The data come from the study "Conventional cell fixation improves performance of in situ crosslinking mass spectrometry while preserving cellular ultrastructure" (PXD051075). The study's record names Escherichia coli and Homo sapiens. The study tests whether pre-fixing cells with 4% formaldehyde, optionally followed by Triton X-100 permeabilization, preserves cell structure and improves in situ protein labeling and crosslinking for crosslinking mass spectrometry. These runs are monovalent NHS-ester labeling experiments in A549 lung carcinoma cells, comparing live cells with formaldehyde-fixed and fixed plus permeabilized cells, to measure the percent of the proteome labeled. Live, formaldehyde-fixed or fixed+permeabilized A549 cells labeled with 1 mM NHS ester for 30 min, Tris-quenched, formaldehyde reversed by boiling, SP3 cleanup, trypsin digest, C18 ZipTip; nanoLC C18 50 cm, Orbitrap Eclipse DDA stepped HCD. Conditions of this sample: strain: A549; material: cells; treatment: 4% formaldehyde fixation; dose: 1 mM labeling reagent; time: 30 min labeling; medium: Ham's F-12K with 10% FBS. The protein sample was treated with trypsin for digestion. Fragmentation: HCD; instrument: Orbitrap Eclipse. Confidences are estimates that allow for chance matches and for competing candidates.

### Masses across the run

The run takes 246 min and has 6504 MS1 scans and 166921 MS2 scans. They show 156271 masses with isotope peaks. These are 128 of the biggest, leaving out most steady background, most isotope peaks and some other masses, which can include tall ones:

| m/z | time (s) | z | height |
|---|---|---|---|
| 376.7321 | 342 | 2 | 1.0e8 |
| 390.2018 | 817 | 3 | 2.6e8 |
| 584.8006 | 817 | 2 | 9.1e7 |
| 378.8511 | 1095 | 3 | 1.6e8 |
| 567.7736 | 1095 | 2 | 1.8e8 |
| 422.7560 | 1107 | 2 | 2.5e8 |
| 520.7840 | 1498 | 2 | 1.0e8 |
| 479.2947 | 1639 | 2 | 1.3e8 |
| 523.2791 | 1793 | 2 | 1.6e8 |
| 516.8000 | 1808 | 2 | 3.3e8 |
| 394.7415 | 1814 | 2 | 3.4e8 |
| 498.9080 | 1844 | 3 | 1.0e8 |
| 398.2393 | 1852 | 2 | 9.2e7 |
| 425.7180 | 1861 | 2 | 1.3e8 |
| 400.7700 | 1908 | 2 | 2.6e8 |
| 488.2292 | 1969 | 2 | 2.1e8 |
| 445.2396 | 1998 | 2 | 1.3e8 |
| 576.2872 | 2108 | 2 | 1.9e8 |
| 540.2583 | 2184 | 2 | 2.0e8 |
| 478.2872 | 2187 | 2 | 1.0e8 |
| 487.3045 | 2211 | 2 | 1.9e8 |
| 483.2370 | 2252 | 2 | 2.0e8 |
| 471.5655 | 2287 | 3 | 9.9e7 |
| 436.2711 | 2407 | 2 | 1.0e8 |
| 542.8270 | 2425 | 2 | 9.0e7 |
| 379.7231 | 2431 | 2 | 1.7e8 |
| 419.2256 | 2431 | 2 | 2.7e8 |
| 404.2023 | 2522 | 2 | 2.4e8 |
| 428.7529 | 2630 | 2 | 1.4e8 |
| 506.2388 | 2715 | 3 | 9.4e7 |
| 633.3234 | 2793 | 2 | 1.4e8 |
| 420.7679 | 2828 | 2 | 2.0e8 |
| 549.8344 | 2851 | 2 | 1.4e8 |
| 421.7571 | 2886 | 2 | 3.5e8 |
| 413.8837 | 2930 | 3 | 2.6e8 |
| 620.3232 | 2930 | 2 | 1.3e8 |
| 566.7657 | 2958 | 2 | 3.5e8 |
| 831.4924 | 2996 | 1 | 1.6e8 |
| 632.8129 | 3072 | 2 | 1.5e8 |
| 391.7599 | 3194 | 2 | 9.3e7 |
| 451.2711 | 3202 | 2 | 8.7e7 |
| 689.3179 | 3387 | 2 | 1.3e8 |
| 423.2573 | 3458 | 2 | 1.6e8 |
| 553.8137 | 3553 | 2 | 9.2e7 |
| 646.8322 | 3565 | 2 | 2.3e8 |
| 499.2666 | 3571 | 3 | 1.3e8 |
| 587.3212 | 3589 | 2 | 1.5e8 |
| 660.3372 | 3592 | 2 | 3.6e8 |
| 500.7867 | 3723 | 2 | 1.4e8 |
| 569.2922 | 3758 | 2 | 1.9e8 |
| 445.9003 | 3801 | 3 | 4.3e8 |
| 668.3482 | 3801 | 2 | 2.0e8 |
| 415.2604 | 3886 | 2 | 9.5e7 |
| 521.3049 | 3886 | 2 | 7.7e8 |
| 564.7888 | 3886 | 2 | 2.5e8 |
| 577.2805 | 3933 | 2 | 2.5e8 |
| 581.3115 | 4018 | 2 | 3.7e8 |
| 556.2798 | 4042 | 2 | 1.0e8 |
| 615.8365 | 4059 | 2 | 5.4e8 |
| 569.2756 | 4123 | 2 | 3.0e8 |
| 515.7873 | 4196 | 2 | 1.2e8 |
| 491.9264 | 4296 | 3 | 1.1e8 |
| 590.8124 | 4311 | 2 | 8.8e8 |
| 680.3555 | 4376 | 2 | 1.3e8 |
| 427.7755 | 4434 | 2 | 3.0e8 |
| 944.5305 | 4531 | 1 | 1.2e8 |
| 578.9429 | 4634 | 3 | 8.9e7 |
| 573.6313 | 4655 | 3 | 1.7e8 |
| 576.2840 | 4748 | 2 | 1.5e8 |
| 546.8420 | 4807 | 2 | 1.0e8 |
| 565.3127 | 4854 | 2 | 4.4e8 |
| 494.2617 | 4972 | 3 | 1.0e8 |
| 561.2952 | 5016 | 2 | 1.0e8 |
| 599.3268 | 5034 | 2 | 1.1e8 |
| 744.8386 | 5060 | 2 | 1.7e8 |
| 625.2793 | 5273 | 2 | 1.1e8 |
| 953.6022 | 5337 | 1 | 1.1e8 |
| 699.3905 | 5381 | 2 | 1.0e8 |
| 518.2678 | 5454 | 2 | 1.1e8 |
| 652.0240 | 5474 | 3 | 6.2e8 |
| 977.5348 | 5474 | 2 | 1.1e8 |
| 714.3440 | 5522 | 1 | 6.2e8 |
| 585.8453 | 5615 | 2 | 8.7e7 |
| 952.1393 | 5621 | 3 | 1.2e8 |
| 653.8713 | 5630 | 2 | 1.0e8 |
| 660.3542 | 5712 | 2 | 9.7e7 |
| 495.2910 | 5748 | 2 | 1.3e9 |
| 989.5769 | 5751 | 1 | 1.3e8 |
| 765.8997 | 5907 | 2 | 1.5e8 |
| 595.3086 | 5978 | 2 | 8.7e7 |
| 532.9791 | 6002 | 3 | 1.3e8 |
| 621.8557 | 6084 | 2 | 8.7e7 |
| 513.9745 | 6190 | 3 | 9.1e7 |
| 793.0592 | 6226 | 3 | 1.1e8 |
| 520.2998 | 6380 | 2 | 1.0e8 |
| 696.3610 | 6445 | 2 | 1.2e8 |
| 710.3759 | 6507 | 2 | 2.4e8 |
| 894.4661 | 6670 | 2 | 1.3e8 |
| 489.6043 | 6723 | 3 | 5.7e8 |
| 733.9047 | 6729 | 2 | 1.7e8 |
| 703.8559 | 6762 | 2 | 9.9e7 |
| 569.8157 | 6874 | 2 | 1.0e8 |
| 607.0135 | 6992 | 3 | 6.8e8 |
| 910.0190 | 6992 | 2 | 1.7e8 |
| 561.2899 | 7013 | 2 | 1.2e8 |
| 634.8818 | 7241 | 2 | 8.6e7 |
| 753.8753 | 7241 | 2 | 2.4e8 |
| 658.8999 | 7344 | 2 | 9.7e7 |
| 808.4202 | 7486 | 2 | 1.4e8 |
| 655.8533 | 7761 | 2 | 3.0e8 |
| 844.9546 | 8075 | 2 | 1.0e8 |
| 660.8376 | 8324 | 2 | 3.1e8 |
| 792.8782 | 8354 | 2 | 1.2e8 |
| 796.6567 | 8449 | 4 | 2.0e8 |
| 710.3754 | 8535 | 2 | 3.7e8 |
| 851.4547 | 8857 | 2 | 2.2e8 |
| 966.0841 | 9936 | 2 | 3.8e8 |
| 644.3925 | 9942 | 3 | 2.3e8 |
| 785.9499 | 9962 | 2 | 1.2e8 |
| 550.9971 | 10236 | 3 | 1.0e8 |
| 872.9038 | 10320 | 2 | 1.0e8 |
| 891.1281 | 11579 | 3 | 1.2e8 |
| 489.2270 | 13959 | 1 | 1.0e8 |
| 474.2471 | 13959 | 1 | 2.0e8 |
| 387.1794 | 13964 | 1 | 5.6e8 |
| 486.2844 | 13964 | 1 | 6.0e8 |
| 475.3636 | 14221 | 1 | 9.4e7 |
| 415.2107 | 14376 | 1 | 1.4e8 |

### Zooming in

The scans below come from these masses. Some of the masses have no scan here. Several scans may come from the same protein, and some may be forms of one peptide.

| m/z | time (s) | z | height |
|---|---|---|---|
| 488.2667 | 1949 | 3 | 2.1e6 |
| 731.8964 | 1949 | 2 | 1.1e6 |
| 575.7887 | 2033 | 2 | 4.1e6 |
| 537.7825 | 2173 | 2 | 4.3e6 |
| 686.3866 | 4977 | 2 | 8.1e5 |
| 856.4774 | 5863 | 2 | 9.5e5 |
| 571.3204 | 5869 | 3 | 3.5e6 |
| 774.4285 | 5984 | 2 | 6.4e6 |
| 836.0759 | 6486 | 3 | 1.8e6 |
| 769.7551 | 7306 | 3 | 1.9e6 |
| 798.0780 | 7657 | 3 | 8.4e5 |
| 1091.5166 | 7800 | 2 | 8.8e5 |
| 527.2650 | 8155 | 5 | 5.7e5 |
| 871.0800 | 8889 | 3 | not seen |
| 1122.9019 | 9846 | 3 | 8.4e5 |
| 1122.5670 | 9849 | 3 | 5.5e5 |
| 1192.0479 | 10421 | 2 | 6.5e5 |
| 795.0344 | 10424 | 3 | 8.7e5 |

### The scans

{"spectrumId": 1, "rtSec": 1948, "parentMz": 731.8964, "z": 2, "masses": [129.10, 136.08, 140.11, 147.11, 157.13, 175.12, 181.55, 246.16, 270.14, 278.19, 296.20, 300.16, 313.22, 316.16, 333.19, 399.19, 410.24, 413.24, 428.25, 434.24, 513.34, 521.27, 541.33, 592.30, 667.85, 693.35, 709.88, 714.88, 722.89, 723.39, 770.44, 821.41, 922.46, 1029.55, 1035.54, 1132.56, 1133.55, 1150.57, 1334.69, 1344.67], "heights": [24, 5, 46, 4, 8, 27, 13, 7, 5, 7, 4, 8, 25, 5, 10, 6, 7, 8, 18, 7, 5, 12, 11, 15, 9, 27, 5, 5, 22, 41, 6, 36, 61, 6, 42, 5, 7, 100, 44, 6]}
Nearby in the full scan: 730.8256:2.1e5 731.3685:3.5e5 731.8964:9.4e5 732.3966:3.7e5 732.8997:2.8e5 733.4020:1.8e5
Matched peaks: 175.12 y1; 246.16 y2; 434.24 y4; 521.27 y5; 592.30 y6; 693.35 y7; 821.41 y8; 922.46 y9; 1035.54 y10; 1150.57 y11; 1334.69 y12; 667.85 y12^2; 313.22 b2; 428.25 b3; 541.33 b4; 770.44 b6; 1029.55 b9; 1132.56 y11-H2O; 1133.55 y11-NH3; 296.20 b2-NH3; 410.24 b3-H2O; 513.34 a4; 722.89 p-H2O^2; 723.39 p-NH3^2; 300.16 internal-K(prop)D; 413.24 internal-K(prop)DL
Possible sequences:
#1 KK(prop)DLTQTASSTAR | highly likely, 90%
Protein: Myoferlin (MYOF, Q9NZM1)

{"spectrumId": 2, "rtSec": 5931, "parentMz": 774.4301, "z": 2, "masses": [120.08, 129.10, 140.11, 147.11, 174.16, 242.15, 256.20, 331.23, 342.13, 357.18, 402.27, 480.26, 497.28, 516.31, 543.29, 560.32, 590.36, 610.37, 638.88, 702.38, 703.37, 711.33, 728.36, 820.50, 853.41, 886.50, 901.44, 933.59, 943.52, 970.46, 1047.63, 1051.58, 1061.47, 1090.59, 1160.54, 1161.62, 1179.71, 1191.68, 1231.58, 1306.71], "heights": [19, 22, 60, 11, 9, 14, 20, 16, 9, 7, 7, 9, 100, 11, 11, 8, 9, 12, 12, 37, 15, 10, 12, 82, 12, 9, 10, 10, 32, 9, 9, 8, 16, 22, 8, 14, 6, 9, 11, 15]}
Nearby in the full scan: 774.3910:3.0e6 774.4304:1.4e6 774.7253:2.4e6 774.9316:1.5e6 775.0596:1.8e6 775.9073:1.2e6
Matched peaks: 497.28 y4; 610.37 y5; 820.50 y7; 933.59 y8; 1047.63 y9; 1191.68 y11; 1306.71 y12; 242.15 b2; 357.18 b3; 728.36 b7; 1051.58 b10; 480.26 y4-NH3; 711.33 b7-NH3
Possible sequences:
#1 GK(prop)DGSNLPILPPQR | highly likely, 90%
Protein: Myoferlin (MYOF, Q9NZM1)

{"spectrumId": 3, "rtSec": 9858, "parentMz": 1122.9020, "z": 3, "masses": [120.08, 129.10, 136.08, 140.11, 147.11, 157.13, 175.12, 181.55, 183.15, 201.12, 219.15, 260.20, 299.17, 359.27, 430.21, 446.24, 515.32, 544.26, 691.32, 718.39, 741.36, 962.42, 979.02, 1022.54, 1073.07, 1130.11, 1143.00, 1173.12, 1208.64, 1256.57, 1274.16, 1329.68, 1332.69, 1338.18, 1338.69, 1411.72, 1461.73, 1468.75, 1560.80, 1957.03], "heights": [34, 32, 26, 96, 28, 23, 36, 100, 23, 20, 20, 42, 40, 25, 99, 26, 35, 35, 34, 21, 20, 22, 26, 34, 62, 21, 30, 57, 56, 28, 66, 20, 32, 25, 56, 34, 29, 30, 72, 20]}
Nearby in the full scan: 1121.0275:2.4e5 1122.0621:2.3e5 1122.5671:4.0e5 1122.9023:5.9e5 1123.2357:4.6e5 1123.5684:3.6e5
Matched peaks: 147.11 y1; 260.20 y2; 359.27 y3; 1332.69 y12; 1461.73 y13; 1560.80 y14; 1957.03 y18; 979.02 y18^2; 1022.54 y19^2; 1073.07 y20^2; 1173.12 y22^2; 1208.64 y23^2; 1274.16 y24^2; 1338.18 y25^2; 1411.72 y26^2; 1468.75 y27^2; 430.21 b3; 544.26 b4; 691.32 b5; 129.10 y1-H2O; 1329.68 y25-NH3^2; 201.12 internal-SI; 299.17 internal-K(prop)N; 446.24 internal-K(prop)NF; 120.08 immonium F; 1338.69 y25^2 M+1
Possible sequences:
#1 NMK(prop)NFQMASITSPSLVVEC(cam)GGERVESVVIK at M+1 | highly likely, 90%
Protein: Myoferlin (MYOF, Q9NZM1)

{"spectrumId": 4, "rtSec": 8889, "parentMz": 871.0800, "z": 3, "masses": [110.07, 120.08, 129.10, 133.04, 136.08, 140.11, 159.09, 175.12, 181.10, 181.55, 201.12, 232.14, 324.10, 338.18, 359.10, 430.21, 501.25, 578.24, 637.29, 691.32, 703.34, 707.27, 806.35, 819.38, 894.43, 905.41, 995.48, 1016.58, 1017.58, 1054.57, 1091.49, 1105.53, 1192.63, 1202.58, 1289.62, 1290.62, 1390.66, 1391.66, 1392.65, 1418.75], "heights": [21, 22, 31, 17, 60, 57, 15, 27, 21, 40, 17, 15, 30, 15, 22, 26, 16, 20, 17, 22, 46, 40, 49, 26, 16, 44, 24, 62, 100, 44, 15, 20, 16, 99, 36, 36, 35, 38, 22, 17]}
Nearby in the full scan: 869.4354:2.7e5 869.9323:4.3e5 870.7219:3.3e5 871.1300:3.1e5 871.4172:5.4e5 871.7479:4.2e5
Matched peaks: 175.12 y1; 181.10 y3^2; 578.24 y5; 707.27 y6; 806.35 y7; 905.41 y8; 1105.53 y10; 1202.58 y11; 1289.62 y12; 1390.66 y13; 430.21 b3; 691.32 b5; 819.38 b6; 201.12 internal-SI; 120.08 immonium F; 133.04 immonium C(cam); 1290.62 y12 M+1; 1391.66 y13 M+1
Possible sequences:
#1 NMK(prop)NFQMASITSPSLVVEC(cam)GGER | highly likely, 90%
Protein: Myoferlin (MYOF, Q9NZM1)

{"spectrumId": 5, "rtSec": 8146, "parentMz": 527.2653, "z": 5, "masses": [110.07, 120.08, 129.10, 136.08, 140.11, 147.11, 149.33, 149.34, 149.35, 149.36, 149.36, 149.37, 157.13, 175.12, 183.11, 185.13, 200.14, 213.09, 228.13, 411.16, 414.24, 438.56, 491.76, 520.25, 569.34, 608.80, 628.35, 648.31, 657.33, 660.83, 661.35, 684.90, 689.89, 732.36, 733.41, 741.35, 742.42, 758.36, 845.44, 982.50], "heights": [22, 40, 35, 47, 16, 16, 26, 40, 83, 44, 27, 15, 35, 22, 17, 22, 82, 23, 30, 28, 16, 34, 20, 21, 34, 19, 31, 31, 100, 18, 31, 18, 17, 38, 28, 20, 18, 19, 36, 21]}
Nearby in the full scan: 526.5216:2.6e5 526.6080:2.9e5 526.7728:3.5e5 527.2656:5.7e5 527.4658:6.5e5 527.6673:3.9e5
Matched peaks: 175.12 y1; 732.36 y5; 845.44 y6; 982.50 y7; 491.76 y7^2; 608.80 y9^2; 657.33 y10^2; 438.56 y10^3; 758.36 y12^2; 228.13 b2; 200.14 a2; 157.13 internal-LA-CO; 185.13 internal-LA; 213.09 internal-DP; 110.07 immonium H; 120.08 immonium F; 136.08 immonium Y
Possible sequences:
#1 NLLALDKDSFSDPYAHIC(cam)FLHR | highly likely, 90%
Protein: Myoferlin (MYOF, Q9NZM1)

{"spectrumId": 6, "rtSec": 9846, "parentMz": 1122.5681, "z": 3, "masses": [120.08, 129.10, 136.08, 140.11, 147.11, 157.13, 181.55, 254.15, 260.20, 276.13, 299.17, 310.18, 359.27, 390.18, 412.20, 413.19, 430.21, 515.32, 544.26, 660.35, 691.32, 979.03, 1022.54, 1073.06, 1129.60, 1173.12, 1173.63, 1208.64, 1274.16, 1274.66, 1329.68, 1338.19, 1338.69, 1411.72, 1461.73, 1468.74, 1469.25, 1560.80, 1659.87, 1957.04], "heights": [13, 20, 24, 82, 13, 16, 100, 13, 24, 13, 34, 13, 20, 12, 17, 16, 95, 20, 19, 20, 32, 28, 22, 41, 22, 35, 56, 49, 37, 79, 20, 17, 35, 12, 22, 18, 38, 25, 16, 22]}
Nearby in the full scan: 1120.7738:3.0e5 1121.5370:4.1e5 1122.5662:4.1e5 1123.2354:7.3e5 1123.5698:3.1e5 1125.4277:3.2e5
Relative to scan 4, this peptide measures about 754.46 Da heavier. The peaks in common include scan 4's b3 and b5. Moved by the same mass: scan 4's y6 to 1461.73 (y13 here), y7 to 1560.80 (y14 here), y8 to 1659.87 (y15 here), y11 to 1957.04 (y18 here).
Matched peaks: 147.11 y1; 260.20 y2; 359.27 y3; 1461.73 y13; 1560.80 y14; 1659.87 y15; 1957.04 y18; 979.03 y18^2; 1022.54 y19^2; 1073.06 y20^2; 1129.60 y21^2; 1173.12 y22^2; 1208.64 y23^2; 1274.16 y24^2; 1338.19 y25^2; 1411.72 y26^2; 1468.74 y27^2; 430.21 b3; 544.26 b4; 691.32 b5; 129.10 y1-H2O; 1329.68 y25-NH3^2; 412.20 b3-H2O; 413.19 b3-NH3; 276.13 internal-FQ; 299.17 internal-K(prop)N; 390.18 internal-NFQ; 120.08 immonium F; 1173.63 y22^2 M+1; 1274.66 y24^2 M+1; 1338.69 y25^2 M+1; 1469.25 y27^2 M+1
Possible sequences:
#1 NMK(prop)NFQMASITSPSLVVEC(cam)GGERVESVVIK | highly likely, 90%
Protein: Myoferlin (MYOF, Q9NZM1)

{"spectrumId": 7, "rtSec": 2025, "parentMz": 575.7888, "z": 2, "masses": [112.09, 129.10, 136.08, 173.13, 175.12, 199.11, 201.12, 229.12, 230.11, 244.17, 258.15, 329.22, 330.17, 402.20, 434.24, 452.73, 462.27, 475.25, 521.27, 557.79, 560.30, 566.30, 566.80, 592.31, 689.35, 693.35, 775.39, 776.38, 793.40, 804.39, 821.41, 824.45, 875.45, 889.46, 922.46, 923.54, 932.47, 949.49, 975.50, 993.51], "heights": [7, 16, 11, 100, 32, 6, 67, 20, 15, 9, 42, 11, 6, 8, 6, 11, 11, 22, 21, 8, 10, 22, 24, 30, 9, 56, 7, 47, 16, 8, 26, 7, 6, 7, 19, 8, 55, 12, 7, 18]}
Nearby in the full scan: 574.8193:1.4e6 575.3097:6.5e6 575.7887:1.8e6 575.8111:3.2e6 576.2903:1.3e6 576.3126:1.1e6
Relative to scan 1, the neutral mass is about 312.22 Da lighter. Shared peaks include scan 1's y1, y4, y5, y6, y7, y8 and y9. Shifted by that mass: that scan's b4 to 229.12 (b2 here).
Matched peaks: 175.12 y1; 434.24 y4; 521.27 y5; 592.31 y6; 693.35 y7; 821.41 y8; 922.46 y9; 229.12 b2; 330.17 b3; 402.20 y8-H2O^2; 452.73 y9-H2O^2; 201.12 a2; 112.09 immonium R-NH3
Possible sequences:
#1 DLTQTASSTAR | almost certain, 99%
Protein: Myoferlin (MYOF, Q9NZM1)

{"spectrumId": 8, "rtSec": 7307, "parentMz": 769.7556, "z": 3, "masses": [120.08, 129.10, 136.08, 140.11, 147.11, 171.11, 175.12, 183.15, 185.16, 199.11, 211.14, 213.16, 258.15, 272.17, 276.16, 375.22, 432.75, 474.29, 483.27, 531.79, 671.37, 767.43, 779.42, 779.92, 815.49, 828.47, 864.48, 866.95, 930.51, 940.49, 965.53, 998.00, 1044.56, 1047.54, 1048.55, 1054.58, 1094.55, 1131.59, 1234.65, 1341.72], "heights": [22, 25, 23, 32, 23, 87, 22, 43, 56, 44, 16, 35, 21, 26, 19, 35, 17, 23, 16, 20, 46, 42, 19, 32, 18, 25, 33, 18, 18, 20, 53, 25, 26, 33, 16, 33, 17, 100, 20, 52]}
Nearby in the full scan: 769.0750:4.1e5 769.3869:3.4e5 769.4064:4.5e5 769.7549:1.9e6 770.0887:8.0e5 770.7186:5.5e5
Matched peaks: 147.11 y1; 276.16 y2; 375.22 y3; 474.29 y4; 815.49 y7; 930.51 y8; 1044.56 y9; 1131.59 y10; 1341.72 y12; 671.37 y12^2; 1054.58 y18^2; 199.11 b2; 965.53 b8; 483.27 b8^2; 531.79 b9^2; 129.10 y1-H2O; 258.15 y2-H2O; 171.11 a2; 183.15 internal-PI-CO; 185.16 internal-LV-CO; 211.14 internal-PI; 213.16 internal-LV; 767.43 internal-PDK(prop)KLE
Possible sequences:
#1 TPPDK(prop)KLEPISNDDLLVVEK at M+1 | about even, 55%
#2 TPPDKK(prop)LEPISNDDLLVVEK at M+1 | less likely, 20%
#3 other | less likely, 25%
Same sequence; the site is what is uncertain.
Protein: Myoferlin (MYOF, Q9NZM1), if the peptide is right

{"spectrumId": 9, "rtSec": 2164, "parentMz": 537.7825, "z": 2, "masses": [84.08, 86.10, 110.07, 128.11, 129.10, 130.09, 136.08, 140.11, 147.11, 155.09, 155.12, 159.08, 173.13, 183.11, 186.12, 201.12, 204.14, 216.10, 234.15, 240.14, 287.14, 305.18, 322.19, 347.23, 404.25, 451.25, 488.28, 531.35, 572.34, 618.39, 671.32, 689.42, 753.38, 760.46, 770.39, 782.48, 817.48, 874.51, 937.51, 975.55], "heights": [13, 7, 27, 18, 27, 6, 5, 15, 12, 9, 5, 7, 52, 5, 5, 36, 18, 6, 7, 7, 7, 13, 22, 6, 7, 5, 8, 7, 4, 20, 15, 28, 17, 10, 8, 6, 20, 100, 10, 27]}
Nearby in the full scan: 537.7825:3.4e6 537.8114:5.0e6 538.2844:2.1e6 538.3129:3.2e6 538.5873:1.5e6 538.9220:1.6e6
Matched peaks: 147.11 y1; 204.14 y2; 305.18 y3; 404.25 y4; 753.38 y7; 937.51 y8; 322.19 b2; 671.32 b5; 770.39 b6; 129.10 y1-H2O; 130.09 y1-NH3; 186.12 y2-H2O; 451.25 b3-H2O; 84.08 immonium K-NH3; 110.07 immonium H
Possible sequences:
#1 HK(prop)FSDVTGK | highly likely, 90%
Protein: Myoferlin (MYOF, Q9NZM1)

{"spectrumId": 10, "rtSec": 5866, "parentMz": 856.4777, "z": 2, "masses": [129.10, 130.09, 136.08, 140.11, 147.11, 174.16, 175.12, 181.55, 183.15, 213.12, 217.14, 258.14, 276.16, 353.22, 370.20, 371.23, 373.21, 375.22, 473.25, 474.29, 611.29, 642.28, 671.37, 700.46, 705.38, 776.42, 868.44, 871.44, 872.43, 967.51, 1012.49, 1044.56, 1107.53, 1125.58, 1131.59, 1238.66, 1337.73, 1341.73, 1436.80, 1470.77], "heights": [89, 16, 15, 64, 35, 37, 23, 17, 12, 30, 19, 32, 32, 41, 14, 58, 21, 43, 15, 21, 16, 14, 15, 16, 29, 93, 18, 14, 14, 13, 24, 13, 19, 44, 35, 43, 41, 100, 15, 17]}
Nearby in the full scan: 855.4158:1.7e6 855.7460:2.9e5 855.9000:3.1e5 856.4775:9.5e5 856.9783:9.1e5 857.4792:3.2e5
Matched peaks: 147.11 y1; 276.16 y2; 375.22 y3; 474.29 y4; 700.46 y6; 1044.56 y9; 1131.59 y10; 1341.73 y12; 671.37 y12^2; 1470.77 y13; 371.23 b3; 1012.49 b9; 1125.58 b10; 1238.66 b11; 1337.73 b12; 1436.80 b13; 129.10 y1-H2O; 130.09 y1-NH3; 258.14 y2-H2O; 353.22 b3-H2O; 642.28 internal-PISNDD
Possible sequences:
#1 KLEPISNDDLLVVEK | almost certain, 99%
Protein: Myoferlin (MYOF, Q9NZM1)

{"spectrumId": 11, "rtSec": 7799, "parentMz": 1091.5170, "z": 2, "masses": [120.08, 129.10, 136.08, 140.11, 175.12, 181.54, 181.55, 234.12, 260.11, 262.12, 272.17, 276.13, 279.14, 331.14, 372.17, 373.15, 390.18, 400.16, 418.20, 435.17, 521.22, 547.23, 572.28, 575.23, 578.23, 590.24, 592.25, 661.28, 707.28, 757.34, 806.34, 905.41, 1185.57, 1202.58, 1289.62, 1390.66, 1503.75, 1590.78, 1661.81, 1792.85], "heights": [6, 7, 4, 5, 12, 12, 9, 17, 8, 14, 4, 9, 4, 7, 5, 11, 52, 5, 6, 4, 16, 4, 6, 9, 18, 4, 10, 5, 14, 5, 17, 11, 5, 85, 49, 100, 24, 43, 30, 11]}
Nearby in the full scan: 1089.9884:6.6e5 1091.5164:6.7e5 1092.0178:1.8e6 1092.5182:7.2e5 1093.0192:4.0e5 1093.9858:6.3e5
Against scan 4, the neutral mass is about 429.20 Da lighter. The peaks in common include that scan's y1, y5, y6, y7, y8, y11, y12 and y13. Moved by the same mass: that scan's b5 to 262.12 (b2 here), b6 to 390.18 (b3 here).
Matched peaks: 175.12 y1; 418.20 y4; 578.23 y5; 707.28 y6; 806.34 y7; 905.41 y8; 1202.58 y11; 1289.62 y12; 1390.66 y13; 1503.75 y14; 1590.78 y15; 1661.81 y16; 1792.85 y17; 262.12 b2; 390.18 b3; 521.22 b4; 592.25 b5; 372.17 b3-H2O; 373.15 b3-NH3; 575.23 b5-NH3; 661.28 b6-H2O; 234.12 a2; 260.11 internal-QM; 276.13 internal-FQ; 331.14 internal-QMA; 120.08 immonium F
Possible sequences:
#1 NFQMASITSPSLVVEC(cam)GGER | almost certain, 99%
Protein: Myoferlin (MYOF, Q9NZM1)

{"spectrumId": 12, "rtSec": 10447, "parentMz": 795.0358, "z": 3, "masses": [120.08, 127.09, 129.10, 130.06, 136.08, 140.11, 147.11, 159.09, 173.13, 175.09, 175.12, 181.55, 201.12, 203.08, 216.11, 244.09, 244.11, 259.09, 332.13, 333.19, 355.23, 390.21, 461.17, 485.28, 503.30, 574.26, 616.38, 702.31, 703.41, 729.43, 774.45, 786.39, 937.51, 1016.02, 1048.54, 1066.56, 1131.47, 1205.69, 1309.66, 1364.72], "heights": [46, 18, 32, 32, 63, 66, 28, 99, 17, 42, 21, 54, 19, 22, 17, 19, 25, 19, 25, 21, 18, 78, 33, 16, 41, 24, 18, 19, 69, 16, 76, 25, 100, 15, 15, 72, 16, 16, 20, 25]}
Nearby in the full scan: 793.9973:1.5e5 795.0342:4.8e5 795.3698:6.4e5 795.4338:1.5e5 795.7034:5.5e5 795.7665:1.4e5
Matched peaks: 147.11 y1; 333.19 y2; 390.21 y3; 503.30 y4; 616.38 y5; 703.41 y6; 774.45 y7; 937.51 y8; 1066.56 y9; 1309.66 y11; 203.08 b2; 332.13 b3; 461.17 b4; 574.26 b5; 702.31 b6; 1131.47 b10; 129.10 y1-H2O; 485.28 y4-H2O; 1048.54 y9-H2O; 175.09 a2; 173.13 internal-SL-CO; 201.12 internal-SL; 216.11 internal-GW-CO; 244.09 internal-QD; 244.11 internal-GW; 259.09 internal-EE; 136.08 immonium Y; 159.09 immonium W
Possible sequences:
#1 AMEELQDQEGWEYASLIGWK | almost certain, 99%
Protein: Myoferlin (MYOF, Q9NZM1)

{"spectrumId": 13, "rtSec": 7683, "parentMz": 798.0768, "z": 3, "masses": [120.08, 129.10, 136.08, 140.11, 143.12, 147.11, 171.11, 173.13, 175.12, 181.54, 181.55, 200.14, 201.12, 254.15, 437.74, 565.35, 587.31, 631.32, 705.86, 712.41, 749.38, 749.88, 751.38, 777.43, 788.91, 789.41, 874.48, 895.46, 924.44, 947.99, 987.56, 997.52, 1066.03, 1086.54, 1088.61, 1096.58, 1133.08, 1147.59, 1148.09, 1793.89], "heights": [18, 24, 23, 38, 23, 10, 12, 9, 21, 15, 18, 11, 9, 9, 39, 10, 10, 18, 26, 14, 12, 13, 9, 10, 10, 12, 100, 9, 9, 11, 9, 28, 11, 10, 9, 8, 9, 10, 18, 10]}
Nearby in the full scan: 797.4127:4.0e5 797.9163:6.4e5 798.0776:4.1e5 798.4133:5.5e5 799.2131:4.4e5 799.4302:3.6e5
Matched peaks: 147.11 y1; 565.35 y4; 777.43 y6; 874.48 y7; 437.74 y7^2; 987.56 y8; 1088.61 y9; 171.11 b2; 129.10 y1-H2O; 1066.03 b18-H2O^2; 143.12 a2; 631.32 internal-PPDHK(prop); 136.08 immonium Y
Possible sequences:
#1 AVDEK(prop)GWEYGITIPPDHK(prop)PK | less likely, 35%
#2 other | more likely than not, 65%
Protein: Myoferlin (MYOF, Q9NZM1), if the peptide is right

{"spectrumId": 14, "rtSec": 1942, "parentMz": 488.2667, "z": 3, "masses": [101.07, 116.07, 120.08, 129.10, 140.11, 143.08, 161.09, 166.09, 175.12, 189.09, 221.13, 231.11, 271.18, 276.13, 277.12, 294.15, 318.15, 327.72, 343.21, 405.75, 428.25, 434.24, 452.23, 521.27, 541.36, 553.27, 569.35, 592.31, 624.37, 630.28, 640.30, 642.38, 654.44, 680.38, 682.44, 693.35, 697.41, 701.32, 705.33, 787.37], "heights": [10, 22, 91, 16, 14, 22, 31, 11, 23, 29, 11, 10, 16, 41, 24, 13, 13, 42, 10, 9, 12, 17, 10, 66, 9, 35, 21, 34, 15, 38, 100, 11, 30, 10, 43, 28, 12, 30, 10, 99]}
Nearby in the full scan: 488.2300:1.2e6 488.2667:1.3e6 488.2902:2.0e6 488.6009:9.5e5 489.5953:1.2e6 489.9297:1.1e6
The same neutral mass as scan 1, at another charge and at about the same time. The peaks in common include that scan's b3, y1, y4, y5, y6 and y7.
Matched peaks: 175.12 y1; 434.24 y4; 521.27 y5; 592.31 y6; 693.35 y7; 428.25 b3; 642.38 b5; 624.37 b5-H2O; 101.07 immonium Q
Possible sequences:
#1 KK(prop)DLTQTASSTAR | more likely than not, 65%
#2 K(prop)KDLTQTASSTAR | less likely, 20%
Same sequence; the site is what is uncertain.
Protein: Myoferlin (MYOF, Q9NZM1)

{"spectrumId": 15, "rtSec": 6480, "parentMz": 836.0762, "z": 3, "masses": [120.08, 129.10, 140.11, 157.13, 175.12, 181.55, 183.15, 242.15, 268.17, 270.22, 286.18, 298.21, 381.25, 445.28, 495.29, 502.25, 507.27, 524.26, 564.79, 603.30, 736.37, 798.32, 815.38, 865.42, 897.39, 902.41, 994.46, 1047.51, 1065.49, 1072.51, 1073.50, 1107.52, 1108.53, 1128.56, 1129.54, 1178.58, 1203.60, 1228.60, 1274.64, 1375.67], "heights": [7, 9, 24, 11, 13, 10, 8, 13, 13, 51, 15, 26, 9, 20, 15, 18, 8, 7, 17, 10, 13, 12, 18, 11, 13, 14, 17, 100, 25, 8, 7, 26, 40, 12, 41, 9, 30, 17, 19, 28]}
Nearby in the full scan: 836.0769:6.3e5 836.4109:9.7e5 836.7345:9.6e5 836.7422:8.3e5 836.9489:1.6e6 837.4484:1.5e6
Matched peaks: none made
Possible sequences: no peptide assigned

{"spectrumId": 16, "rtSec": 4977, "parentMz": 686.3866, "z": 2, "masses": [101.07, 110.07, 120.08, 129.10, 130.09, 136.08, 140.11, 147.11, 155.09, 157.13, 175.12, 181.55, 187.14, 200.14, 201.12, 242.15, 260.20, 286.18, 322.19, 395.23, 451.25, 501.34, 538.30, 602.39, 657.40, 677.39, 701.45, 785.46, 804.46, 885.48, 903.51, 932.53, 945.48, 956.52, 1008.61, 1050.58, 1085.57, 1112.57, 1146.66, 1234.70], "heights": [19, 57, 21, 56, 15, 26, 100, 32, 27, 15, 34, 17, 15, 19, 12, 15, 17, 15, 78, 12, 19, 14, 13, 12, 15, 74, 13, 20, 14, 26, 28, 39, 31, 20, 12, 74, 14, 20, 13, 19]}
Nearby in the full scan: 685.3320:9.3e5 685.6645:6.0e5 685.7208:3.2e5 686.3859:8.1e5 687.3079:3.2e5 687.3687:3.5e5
Relative to scan 9, the neutral mass is about 297.21 Da heavier. The peaks in common include scan 9's b2 and y1. Shifted by that mass: that scan's y2 to 501.34 (y4 here), y3 to 602.39 (y5 here), y4 to 701.45 (y6 here), y7 to 1050.58 (y9 here), y8 to 1234.70 (y10 here).
Matched peaks: 147.11 y1; 260.20 y2; 501.34 y4; 602.39 y5; 701.45 y6; 903.51 y8; 1050.58 y9; 1234.70 y10; 322.19 b2; 1112.57 b9; 129.10 y1-H2O; 130.09 y1-NH3; 451.25 b3-H2O; 677.39 p-H2O^2; 201.12 internal-VT; 242.15 internal-GK(prop); 110.07 immonium H; 120.08 immonium F
Possible sequences:
#1 HK(prop)FSDVTGK(prop)IK | highly likely, 90%
Protein: Myoferlin (MYOF, Q9NZM1)

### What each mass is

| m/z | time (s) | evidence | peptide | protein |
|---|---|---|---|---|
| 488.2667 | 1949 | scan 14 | KK(prop)DLTQTASSTAR (site uncertain) | MYOF |
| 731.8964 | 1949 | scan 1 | KK(prop)DLTQTASSTAR | MYOF |
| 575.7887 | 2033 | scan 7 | DLTQTASSTAR | MYOF |
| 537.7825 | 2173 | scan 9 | HK(prop)FSDVTGK | MYOF |
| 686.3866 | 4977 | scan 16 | HK(prop)FSDVTGK(prop)IK | MYOF |
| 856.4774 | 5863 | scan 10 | KLEPISNDDLLVVEK | MYOF |
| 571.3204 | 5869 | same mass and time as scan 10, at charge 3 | KLEPISNDDLLVVEK | MYOF |
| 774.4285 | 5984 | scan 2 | GK(prop)DGSNLPILPPQR | MYOF |
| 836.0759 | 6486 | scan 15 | unassigned | - |
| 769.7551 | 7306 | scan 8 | TPPDK(prop)KLEPISNDDLLVVEK at M+1 (uncertain) | MYOF, if the peptide is right |
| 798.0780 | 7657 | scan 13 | AVDEK(prop)GWEYGITIPPDHK(prop)PK (only a guess) | MYOF, if the peptide is right |
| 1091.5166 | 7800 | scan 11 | NFQMASITSPSLVVEC(cam)GGER | MYOF |
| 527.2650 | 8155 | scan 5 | NLLALDKDSFSDPYAHIC(cam)FLHR | MYOF |
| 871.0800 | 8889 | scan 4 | NMK(prop)NFQMASITSPSLVVEC(cam)GGER | MYOF |
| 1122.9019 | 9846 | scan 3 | NMK(prop)NFQMASITSPSLVVEC(cam)GGERVESVVIK at M+1 | MYOF |
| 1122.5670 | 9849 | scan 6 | NMK(prop)NFQMASITSPSLVVEC(cam)GGERVESVVIK | MYOF |
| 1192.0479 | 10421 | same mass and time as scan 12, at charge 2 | AMEELQDQEGWEYASLIGWK | MYOF |
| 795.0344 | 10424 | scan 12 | AMEELQDQEGWEYASLIGWK | MYOF |

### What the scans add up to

- Scans 1, 2, 3, 4, 5, 6, 7, 9, 10, 11, 12, 14 and 16: 11 peptides of Myoferlin (MYOF, Q9NZM1). These scans cover residues 553-567, 883-893, 1028-1060, 1150-1171, 1273-1286 and 1315-1344 of its 2061 residues. Scans 8 and 13 may belong here too.